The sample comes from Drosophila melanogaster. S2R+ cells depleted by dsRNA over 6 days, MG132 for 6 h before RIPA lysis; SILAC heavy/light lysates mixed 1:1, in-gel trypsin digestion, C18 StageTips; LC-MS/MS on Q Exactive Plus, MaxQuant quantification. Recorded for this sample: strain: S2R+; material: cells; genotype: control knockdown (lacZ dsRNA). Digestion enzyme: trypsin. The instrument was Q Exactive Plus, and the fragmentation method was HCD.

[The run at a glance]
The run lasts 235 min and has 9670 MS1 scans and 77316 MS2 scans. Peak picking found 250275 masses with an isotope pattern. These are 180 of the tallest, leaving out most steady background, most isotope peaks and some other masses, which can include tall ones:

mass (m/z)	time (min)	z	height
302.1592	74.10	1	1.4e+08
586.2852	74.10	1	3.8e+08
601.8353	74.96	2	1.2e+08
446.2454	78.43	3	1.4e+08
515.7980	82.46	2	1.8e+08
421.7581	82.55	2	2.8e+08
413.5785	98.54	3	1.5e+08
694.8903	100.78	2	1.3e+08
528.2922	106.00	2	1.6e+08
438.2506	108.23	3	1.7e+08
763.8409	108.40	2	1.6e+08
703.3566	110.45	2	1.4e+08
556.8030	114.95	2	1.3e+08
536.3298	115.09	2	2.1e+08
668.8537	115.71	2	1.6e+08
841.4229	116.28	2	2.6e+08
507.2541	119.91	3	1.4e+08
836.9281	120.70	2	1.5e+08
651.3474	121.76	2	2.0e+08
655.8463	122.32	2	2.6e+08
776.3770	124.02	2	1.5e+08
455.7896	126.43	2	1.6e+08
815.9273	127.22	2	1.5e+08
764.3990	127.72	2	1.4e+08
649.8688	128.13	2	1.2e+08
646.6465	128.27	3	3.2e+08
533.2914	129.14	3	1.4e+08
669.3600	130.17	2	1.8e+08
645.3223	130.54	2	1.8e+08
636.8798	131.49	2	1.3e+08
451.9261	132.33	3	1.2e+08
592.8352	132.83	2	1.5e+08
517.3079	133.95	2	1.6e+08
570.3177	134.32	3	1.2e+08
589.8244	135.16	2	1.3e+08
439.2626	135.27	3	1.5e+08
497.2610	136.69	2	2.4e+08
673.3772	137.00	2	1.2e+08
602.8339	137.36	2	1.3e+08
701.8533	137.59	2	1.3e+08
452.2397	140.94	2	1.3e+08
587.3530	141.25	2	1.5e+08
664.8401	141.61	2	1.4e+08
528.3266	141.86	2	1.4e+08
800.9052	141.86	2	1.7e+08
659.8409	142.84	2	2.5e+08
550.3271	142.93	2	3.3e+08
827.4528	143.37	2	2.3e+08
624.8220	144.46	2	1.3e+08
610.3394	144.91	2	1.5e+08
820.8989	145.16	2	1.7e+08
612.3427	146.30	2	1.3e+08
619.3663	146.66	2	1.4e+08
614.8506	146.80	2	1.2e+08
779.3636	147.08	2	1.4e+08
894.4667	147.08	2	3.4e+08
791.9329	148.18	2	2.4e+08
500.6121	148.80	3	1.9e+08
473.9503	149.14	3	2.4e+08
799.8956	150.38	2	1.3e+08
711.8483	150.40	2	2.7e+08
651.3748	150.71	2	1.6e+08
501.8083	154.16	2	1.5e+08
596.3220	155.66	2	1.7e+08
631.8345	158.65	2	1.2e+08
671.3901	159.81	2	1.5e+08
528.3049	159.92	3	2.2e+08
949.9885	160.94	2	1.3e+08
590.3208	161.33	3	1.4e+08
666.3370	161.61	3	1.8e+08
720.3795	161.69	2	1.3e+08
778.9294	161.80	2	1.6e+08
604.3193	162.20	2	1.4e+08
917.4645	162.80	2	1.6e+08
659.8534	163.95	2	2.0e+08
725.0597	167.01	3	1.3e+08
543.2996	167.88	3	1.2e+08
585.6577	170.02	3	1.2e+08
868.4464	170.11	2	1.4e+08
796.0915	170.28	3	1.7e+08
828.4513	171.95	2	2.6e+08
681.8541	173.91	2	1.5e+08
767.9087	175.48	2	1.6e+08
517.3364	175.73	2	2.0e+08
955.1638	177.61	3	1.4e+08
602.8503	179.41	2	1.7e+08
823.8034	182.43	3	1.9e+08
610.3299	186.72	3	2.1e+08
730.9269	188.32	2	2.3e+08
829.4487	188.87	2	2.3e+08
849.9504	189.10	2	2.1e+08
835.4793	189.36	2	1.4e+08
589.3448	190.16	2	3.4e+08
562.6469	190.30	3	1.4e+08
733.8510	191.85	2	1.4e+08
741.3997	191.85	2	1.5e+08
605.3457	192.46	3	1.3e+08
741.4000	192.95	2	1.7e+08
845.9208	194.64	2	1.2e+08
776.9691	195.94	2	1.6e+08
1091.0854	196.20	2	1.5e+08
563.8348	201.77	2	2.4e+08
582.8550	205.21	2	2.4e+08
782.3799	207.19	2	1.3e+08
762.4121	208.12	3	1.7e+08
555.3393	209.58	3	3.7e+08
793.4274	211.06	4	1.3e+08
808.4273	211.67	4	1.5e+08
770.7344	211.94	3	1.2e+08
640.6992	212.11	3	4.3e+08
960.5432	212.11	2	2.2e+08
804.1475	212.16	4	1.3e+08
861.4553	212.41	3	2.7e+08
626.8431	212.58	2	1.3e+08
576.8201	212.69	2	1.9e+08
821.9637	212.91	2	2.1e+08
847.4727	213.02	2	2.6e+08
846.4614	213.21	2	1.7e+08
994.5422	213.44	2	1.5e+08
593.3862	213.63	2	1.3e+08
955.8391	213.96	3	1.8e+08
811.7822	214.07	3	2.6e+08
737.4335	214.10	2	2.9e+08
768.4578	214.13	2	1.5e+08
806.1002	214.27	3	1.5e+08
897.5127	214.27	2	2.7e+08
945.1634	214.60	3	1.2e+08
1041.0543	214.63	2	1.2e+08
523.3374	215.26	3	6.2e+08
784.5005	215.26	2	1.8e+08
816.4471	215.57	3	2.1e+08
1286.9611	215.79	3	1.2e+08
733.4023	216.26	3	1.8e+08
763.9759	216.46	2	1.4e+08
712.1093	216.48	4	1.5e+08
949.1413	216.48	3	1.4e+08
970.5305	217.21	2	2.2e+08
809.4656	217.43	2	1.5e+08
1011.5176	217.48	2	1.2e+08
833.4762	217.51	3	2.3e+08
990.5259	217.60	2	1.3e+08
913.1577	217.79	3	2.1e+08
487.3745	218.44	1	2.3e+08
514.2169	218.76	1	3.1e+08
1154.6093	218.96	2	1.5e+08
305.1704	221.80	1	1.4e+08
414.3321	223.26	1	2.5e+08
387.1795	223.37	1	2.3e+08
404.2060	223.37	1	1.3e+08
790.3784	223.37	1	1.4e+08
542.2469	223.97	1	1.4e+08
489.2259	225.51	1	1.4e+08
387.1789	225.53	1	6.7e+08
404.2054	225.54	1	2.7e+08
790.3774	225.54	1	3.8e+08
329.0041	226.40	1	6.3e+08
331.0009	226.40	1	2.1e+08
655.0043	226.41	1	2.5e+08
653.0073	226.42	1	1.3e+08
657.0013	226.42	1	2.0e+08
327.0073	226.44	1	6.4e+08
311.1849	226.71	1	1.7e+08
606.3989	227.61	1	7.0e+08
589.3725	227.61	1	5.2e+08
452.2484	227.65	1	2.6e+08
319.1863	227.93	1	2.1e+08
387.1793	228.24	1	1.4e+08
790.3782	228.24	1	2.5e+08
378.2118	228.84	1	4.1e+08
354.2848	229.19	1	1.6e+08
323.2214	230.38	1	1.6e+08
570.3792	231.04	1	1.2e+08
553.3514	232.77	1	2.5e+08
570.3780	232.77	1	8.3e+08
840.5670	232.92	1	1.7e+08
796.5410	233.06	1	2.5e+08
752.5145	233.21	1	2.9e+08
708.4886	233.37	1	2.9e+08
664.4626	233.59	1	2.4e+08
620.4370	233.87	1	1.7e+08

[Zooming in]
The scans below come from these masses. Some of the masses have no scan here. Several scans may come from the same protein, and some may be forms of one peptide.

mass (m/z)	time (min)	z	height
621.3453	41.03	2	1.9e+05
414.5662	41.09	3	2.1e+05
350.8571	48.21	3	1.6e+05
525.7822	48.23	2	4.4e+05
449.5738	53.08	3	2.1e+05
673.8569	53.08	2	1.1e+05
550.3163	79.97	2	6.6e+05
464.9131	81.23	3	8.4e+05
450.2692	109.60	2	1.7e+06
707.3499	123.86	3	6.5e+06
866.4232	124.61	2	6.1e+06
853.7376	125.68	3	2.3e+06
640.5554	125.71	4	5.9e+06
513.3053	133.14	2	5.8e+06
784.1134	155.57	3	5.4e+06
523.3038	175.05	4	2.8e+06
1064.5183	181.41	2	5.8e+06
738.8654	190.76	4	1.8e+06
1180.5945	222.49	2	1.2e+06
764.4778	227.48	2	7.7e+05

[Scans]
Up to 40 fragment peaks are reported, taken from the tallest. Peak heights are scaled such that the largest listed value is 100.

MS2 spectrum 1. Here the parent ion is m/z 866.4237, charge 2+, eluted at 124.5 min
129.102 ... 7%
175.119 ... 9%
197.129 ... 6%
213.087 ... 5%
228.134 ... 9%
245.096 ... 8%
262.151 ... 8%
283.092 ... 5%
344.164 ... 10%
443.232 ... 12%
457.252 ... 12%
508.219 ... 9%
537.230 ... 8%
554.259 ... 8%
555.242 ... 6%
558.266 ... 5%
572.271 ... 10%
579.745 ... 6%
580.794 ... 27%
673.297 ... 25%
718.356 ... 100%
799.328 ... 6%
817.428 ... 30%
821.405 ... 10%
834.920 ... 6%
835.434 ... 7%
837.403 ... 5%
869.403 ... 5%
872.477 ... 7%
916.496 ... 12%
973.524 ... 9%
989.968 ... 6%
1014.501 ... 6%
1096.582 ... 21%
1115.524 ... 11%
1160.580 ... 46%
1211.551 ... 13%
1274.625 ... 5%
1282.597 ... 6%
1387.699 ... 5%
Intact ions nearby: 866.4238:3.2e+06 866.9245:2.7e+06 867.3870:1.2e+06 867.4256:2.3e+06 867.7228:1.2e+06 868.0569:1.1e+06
Ion assignments: -
Peptide matches: unknown

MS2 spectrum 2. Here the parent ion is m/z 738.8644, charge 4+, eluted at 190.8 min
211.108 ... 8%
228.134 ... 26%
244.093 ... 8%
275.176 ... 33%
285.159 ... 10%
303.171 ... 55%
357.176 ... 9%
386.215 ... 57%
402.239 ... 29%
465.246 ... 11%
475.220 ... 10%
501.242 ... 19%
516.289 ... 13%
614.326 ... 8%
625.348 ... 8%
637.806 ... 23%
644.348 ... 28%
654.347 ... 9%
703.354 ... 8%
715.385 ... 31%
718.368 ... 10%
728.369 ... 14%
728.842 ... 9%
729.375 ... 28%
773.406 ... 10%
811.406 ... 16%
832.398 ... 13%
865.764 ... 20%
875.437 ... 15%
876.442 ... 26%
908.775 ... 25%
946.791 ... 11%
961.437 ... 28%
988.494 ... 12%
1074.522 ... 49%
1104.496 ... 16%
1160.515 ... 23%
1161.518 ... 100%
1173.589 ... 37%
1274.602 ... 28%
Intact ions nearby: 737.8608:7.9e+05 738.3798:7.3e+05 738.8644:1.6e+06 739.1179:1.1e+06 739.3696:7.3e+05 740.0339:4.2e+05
Ion assignments: -
Peptide matches: unassigned
Several fragments fit a peptide of similar m/z: SLIGC[+125.0477]FNLDPNR, 2+, precursor 737.36. Ions: 386.215 (y3), 501.242 (y4), 614.326 (y5), 728.369 (y6), 875.437 (y7), 1160.515 (y9)

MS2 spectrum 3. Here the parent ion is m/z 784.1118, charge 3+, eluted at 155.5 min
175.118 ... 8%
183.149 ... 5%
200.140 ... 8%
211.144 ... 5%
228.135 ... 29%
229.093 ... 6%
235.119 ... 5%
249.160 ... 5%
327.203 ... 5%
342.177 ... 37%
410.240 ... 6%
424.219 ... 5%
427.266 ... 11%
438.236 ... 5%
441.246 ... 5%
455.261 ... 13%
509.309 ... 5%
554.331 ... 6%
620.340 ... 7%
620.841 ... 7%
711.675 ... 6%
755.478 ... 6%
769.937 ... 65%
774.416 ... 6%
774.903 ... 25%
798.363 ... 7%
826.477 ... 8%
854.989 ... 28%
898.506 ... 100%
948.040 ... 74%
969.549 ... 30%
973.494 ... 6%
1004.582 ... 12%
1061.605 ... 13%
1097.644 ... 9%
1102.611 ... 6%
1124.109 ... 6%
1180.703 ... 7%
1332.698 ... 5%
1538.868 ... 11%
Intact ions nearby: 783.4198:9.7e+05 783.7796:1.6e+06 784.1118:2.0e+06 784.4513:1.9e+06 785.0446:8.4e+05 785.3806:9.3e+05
Ion assignments: 175.118 (y1 +R), 969.549 (y9), 1097.644 (y10 +K), 1538.868 (y15), 769.937 (y15++), 826.477 (y16++ +L), 854.989 (y17++ +G), 898.506 (y18++ +S), 948.040 (y19++ +V), 1004.582 (y20++ +L), 1061.605 (y21++ +N), 228.135 (b2 +LN), 342.177 (b3 +N), 455.261 (b4 +L), 554.331 (b5 +V), 438.236 (b4-NH3), 200.140 (a2), 427.266 (a4), 183.149 (internal LP-CO), 211.144 (internal LP), 229.093 (internal NN), 327.203 (internal NLV), 441.246 (internal NNLV)
Peptide matches:
1) LNNLVSGLPSTGVKPLNVGSVQR with an M+1 precursor	90%

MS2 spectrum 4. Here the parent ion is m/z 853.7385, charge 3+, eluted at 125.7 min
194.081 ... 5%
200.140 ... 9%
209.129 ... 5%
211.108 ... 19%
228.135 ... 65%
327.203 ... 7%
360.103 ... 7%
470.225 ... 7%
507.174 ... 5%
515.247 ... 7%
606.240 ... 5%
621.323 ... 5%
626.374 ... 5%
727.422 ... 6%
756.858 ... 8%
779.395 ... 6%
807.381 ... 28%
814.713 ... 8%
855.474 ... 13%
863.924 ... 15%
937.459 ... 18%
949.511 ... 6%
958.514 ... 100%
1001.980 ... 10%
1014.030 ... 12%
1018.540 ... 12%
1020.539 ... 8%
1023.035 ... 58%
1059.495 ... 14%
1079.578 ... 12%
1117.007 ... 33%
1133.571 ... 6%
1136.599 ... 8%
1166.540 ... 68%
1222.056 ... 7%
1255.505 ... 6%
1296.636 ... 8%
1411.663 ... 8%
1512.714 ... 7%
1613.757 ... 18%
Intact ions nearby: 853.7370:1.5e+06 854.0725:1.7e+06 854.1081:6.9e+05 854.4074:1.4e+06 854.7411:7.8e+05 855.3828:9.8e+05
Ion assignments: 626.374 (y5), 727.422 (y6 +T), 855.474 (y7 +Q), 1018.540 (y8 +Y), 1133.571 (y9 +D), 1296.636 (y10 +Y), 1411.663 (y11 +D), 1512.714 (y12 +T), 756.858 (y12++), 1613.757 (y13 +T), 807.381 (y13++), 863.924 (y14++ +I), 937.459 (y15++ +F), 1001.980 (y16++ +E), 1059.495 (y17++ +D), 1117.007 (y18++ +D), 1166.540 (y19++ +V), 228.135 (b2 +VQ), 327.203 (b3 +V), 1222.056 (y20-NH3++), 211.108 (b2-NH3), 200.140 (a2), 360.103 (internal DDE), 507.174 (internal DDEF)
Peptide matches:
1) VQVDDEFITTDYDYQTSHVKR	99%

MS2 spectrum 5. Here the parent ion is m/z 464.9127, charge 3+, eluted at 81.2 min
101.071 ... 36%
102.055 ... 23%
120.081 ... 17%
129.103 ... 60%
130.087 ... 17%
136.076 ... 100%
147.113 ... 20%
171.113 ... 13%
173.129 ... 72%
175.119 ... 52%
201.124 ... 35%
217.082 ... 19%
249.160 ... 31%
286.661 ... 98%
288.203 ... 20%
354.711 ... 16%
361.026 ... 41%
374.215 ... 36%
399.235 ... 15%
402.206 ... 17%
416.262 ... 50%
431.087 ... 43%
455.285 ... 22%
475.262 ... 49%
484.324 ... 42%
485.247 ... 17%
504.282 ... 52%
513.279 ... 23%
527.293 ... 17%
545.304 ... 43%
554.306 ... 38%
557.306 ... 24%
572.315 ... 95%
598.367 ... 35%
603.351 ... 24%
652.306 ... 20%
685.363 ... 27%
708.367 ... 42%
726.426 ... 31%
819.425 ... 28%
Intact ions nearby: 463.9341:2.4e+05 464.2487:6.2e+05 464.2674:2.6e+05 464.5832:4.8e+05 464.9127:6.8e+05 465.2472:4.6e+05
Ion assignments: 175.119 (y1 +R), 288.203 (y2 +I), 416.262 (y3 +Q), 545.304 (y4 +E), 708.367 (y5 +Y), 557.306 (b5), 685.363 (b6 +Q), 399.235 (y3-NH3), 527.293 (y4-H2O), 101.071 (Q immonium), 102.055 (E immonium), 136.076 (Y immonium)
Peptide matches:
1) GTRLEQYEQIR	99%

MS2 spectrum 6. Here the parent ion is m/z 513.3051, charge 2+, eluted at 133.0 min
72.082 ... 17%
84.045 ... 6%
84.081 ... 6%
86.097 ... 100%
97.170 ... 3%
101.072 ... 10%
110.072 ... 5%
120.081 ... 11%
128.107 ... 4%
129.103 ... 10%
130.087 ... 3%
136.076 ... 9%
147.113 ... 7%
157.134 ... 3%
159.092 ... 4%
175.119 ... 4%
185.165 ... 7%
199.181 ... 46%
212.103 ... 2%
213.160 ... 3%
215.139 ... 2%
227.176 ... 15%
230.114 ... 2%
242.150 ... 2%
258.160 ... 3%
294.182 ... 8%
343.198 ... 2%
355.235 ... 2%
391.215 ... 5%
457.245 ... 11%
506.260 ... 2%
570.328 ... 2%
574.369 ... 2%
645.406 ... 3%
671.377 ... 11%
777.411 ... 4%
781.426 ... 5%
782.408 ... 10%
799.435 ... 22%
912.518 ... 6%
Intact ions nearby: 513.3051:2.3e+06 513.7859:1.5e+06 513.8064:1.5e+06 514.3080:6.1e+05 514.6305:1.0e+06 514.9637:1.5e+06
Ion assignments: 147.113 (y1 +K), 294.182 (y2 +F), 457.245 (y3 +Y), 570.328 (y4 +I), 671.377 (y5 +T), 799.435 (y6 +Q), 912.518 (y7 +L), 227.176 (b2 +LL), 355.235 (b3 +Q), 129.103 (y1-H2O), 130.087 (y1-NH3), 781.426 (y6-H2O), 782.408 (y6-NH3), 391.215 (y6-H2O++), 199.181 (a2), 212.103 (internal QT-H2O), 215.139 (internal TI), 230.114 (internal QT), 242.150 (internal LQ), 343.198 (internal LQT), 506.260 (internal QTIY), 84.045 (Q-NH3 immonium), 84.081 (K-NH3 immonium), 86.097 (L/I immonium), 101.072 (Q immonium), 120.081 (F immonium), 136.076 (Y immonium)
Peptide matches:
1) LLQTIYFK	99%

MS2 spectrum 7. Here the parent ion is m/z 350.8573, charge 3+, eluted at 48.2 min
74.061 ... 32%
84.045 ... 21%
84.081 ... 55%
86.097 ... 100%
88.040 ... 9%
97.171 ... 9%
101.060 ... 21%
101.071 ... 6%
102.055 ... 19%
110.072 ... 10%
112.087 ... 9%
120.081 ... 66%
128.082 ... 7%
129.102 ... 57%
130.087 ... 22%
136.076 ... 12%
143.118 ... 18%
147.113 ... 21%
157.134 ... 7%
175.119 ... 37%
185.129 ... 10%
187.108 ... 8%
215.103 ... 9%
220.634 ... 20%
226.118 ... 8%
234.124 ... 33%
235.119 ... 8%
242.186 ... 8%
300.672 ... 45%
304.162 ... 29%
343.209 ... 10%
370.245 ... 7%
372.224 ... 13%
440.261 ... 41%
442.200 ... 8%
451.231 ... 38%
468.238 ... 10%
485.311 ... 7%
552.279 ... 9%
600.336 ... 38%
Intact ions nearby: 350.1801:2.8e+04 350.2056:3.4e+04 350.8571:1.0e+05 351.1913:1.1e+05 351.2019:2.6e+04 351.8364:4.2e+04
Ion assignments: 175.119 (y1 +R), 304.162 (y2 +E), 451.231 (y3 +F), 226.118 (y3++), 552.279 (y4 +T), 242.186 (b2 +KL), 370.245 (b3 +Q), 600.336 (b5 +ET), 300.672 (b5++), 74.061 (T immonium), 84.045 (E-H2O immonium), 84.081 (K-NH3 immonium), 86.097 (L/I immonium), 101.071 (Q immonium), 102.055 (E immonium), 112.087 (R-NH3 immonium), 120.081 (F immonium)
Peptide matches:
1) KLQETFER	99%

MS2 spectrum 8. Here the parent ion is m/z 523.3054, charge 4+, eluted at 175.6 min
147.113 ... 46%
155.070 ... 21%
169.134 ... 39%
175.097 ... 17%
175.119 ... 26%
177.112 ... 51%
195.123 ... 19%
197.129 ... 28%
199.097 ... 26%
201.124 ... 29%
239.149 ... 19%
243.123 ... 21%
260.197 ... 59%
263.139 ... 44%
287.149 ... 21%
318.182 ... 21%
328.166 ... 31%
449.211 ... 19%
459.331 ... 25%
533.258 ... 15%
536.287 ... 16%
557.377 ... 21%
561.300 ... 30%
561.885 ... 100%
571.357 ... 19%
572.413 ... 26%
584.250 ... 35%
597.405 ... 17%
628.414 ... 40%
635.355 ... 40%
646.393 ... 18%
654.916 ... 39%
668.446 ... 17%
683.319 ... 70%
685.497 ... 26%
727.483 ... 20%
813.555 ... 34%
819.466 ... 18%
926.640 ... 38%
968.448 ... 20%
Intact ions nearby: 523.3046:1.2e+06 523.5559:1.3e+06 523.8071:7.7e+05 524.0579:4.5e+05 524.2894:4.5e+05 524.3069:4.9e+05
Ion assignments: 147.113 (y1 +K), 459.331 (y4 +AIK), 572.413 (y5 +L), 685.497 (y6 +I), 813.555 (y7 +Q), 926.640 (y8 +L), 561.885 (y10++ +PV), 597.405 (y11++ +A), 654.916 (y12++ +D), 584.250 (b5), 683.319 (b6 +V), 449.211 (b8++ +VD), 968.448 (b9 +A), 533.258 (b10++ +P), 197.129 (b2-CH4SO)
Peptide matches:
1) IM[+15.9949]HGEVVDAPVLQILAIKK	99%

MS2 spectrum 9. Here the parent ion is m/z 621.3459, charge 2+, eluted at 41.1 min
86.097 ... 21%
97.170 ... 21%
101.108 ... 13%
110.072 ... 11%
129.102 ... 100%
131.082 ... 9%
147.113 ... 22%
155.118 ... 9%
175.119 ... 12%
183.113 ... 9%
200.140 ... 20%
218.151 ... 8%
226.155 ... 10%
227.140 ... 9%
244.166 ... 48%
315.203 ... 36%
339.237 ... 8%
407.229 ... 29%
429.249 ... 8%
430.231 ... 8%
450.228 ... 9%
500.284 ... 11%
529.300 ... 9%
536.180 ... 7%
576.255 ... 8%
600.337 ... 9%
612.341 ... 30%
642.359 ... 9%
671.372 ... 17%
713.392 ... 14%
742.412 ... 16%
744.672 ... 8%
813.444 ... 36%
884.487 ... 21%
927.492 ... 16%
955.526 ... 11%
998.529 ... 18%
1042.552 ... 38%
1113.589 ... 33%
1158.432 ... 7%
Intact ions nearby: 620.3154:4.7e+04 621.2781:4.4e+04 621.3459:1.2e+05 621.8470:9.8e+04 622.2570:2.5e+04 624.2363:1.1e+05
Ion assignments: 147.113 (y1 +K), 244.166 (y2 +P), 315.203 (y3 +A), 430.231 (y4 +D), 529.300 (y5 +V), 600.337 (y6 +A), 671.372 (y7 +A), 742.412 (y8 +A), 813.444 (y9 +A), 407.229 (y9++), 884.487 (y10 +A), 955.526 (y11 +A), 1042.552 (y12 +S), 1113.589 (y13 +A), 200.140 (b2 +KA), 429.249 (b5 +SAA), 500.284 (b6 +A), 642.359 (b8 +AA), 713.392 (b9 +A), 927.492 (b11 +VD), 998.529 (b12 +A), 129.102 (y1-H2O), 226.155 (y2-H2O), 227.140 (y2-NH3), 183.113 (b2-NH3), 101.108 (a1), 612.341 (precursor-H2O++)
Peptide matches:
1) KASAAAAAAVDAPK	99%

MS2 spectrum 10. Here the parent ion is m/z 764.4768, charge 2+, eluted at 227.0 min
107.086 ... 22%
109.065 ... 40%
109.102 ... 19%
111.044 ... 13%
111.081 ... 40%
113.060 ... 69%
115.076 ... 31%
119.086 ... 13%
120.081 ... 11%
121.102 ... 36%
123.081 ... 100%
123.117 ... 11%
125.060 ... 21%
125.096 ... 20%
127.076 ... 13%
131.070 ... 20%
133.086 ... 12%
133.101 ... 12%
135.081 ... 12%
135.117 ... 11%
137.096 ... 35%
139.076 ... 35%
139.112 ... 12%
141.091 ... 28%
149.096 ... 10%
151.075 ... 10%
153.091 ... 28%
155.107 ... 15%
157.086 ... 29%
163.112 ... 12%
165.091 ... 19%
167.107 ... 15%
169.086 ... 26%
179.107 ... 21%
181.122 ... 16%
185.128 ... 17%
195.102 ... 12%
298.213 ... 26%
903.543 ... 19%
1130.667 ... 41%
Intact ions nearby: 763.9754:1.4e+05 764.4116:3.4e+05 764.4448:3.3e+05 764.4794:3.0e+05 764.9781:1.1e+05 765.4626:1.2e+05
Ion assignments: -
Peptide matches: unknown

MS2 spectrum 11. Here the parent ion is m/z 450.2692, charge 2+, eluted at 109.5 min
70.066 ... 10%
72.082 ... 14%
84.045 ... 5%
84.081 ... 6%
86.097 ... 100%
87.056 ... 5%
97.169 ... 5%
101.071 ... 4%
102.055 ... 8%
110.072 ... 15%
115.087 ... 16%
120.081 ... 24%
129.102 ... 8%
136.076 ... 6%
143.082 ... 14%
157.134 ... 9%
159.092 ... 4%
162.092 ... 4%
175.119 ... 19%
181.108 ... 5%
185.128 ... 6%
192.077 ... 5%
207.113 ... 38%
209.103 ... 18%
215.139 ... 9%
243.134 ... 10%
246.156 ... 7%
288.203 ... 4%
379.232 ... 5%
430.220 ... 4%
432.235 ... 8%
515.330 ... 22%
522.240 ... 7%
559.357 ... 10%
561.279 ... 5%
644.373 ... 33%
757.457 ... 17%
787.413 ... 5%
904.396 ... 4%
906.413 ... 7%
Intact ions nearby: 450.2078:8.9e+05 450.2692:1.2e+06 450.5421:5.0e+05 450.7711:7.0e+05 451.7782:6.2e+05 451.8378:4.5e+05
Ion assignments: 175.119 (y1 +R), 288.203 (y2 +L), 515.330 (y4 +NI), 644.373 (y5 +E), 757.457 (y6 +I), 379.232 (y6++), 143.082 (b2 +AA), 115.087 (a2), 157.134 (internal AI-CO), 185.128 (internal AI), 215.139 (internal IE-CO), 243.134 (internal IE), 84.045 (E-H2O immonium), 86.097 (L/I immonium), 87.056 (N immonium), 102.055 (E immonium)
Peptide matches:
1) AAIENILR	99%

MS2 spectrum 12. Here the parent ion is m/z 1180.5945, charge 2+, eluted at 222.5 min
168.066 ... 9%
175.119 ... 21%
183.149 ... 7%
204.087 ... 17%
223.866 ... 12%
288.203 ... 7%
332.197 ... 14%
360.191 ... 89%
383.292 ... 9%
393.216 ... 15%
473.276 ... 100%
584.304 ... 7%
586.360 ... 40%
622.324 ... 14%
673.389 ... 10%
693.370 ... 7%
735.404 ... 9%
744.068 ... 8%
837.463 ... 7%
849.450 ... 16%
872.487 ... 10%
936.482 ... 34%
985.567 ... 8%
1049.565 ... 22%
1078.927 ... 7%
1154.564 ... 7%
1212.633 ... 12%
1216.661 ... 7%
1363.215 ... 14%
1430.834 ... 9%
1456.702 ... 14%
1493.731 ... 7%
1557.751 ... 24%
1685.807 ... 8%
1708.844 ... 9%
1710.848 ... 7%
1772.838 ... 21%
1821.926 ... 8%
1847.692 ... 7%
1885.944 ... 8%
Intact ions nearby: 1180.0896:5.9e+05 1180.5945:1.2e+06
Ion assignments: -
Peptide matches: unassigned

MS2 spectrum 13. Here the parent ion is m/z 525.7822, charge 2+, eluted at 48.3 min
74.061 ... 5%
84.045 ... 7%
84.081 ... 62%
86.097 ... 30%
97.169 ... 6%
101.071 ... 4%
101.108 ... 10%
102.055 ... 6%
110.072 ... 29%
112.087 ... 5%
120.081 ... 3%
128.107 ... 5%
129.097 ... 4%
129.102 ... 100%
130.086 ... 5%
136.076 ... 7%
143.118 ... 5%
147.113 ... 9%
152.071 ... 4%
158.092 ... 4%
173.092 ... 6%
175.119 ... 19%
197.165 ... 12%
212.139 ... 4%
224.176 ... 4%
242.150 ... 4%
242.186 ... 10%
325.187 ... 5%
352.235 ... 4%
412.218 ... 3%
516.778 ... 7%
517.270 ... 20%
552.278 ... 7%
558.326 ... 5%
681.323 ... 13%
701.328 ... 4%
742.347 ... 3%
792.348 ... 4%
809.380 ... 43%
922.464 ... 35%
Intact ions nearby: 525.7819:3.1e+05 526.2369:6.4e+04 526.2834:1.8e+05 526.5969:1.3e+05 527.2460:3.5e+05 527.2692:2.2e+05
Same neutral mass as scan 7, at another charge and at about the same time. The peaks in common include that scan's b2, y1 and y4.
Ion assignments: 175.119 (y1 +R), 552.278 (y4 +TFE), 681.323 (y5 +E), 809.380 (y6 +Q), 922.464 (y7 +L), 242.186 (b2 +KL), 158.092 (y1-NH3), 792.348 (y6-NH3), 224.176 (b2-H2O), 352.235 (b3-H2O), 101.108 (a1), 516.778 (precursor-H2O++), 517.270 (precursor-NH3++), 242.150 (internal LQ), 74.061 (T immonium), 84.045 (E-H2O immonium), 84.081 (K-NH3 immonium), 86.097 (L/I immonium), 101.071 (Q immonium), 102.055 (E immonium), 112.087 (R-NH3 immonium), 120.081 (F immonium)
Peptide matches:
1) KLQETFER	99%

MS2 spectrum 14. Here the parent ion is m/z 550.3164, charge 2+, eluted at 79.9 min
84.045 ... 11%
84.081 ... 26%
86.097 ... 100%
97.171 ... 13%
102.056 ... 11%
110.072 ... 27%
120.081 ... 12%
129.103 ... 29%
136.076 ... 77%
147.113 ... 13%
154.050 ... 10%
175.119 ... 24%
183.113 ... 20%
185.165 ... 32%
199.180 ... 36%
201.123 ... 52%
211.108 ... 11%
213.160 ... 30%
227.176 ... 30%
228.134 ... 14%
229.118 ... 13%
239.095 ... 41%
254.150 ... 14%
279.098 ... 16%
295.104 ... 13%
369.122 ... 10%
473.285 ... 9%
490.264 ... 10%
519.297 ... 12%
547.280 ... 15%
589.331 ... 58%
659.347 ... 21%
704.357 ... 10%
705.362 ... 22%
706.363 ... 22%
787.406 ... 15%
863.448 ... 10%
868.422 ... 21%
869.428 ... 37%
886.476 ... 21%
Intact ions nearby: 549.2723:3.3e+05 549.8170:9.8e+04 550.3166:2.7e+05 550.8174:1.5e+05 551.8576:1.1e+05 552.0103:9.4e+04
Ion assignments: 175.119 (y1 +R), 473.285 (y4 +GQL), 659.347 (y6 +AD), 787.406 (y7 +Q), 886.476 (y8 +V), 213.160 (b2 +VI), 185.165 (a2), 84.045 (Q-NH3 immonium), 86.097 (L/I immonium)
Peptide matches:
1) VIVQADGQLR with an M+1 precursor	45%
2) KFELANHIK	10%

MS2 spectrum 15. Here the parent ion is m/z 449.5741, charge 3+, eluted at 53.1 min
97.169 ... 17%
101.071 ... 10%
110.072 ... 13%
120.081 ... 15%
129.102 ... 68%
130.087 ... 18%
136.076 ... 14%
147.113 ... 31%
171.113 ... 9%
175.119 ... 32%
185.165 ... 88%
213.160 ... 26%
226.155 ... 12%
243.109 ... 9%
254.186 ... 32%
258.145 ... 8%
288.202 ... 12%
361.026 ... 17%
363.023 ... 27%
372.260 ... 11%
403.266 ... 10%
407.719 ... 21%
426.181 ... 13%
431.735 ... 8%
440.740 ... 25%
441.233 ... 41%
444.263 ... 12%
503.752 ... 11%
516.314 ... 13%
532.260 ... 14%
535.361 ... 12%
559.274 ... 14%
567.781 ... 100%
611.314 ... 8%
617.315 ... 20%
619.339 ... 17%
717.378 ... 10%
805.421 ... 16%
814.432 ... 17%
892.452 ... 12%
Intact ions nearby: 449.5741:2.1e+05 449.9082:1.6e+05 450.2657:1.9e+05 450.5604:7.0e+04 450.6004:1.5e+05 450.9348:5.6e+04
Ion assignments: 147.113 (y1 +K), 403.266 (y3 +KQ), 619.339 (y5 +TD), 805.421 (y6 +W), 892.452 (y7 +S), 503.752 (y8++ +N), 532.260 (y9++ +G), 567.781 (y10++ +A), 617.315 (y11++ +V), 213.160 (b2 +IV), 129.102 (y1-H2O), 130.087 (y1-NH3), 258.145 (y2-NH3), 185.165 (a2), 171.113 (internal VA), 243.109 (internal AGN), 101.071 (Q immonium)
Peptide matches:
1) IVAGNSWTDKQK	99%

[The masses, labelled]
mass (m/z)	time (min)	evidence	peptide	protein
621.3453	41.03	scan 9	KASAAAAAAVDAPK	eIF3g1
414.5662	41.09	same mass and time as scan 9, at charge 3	KASAAAAAAVDAPK	eIF3g1
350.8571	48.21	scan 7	KLQETFER	Uncharacterized protein, isoform C (Q8IMW9)
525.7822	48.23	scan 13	KLQETFER	Uncharacterized protein, isoform C (Q8IMW9)
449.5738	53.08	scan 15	IVAGNSWTDKQK	Uncharacterized protein, isoform C (Q8IMW9)
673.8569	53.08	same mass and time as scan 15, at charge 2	IVAGNSWTDKQK	Uncharacterized protein, isoform C (Q8IMW9)
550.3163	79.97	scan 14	VIVQADGQLR with an M+1 precursor (only a guess)	Glts, if the peptide is right
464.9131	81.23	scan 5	GTRLEQYEQIR	Inos
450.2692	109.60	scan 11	AAIENILR	Inos
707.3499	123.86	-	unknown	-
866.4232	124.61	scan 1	unknown	-
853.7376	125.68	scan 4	VQVDDEFITTDYDYQTSHVKR	Inos
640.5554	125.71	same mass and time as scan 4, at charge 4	VQVDDEFITTDYDYQTSHVKR	Inos
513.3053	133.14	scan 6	LLQTIYFK	Uncharacterized protein, isoform C (Q8IMW9)
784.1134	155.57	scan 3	LNNLVSGLPSTGVKPLNVGSVQR with an M+1 precursor	Uncharacterized protein, isoform C (Q8IMW9)
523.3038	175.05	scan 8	IM[+15.9949]HGEVVDAPVLQILAIKK	RPA1
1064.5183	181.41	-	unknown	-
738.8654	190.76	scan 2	unknown	-
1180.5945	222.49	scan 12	unknown	-
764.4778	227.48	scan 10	unknown	-

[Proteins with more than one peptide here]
- Scans 3, 6, 7, 13 and 15: 4 peptides of Uncharacterized protein, isoform C (Dmel\CG6454, Q8IMW9). These scans cover residues 1149-1160, 1167-1174, 1301-1308 and 1433-1455 of its 1569 residues.
- Scans 4, 5 and 11: 3 peptides of Inositol-3-phosphate synthase (Inos, O97477). These scans cover residues 16-36, 201-211 and 490-497 of its 565 residues.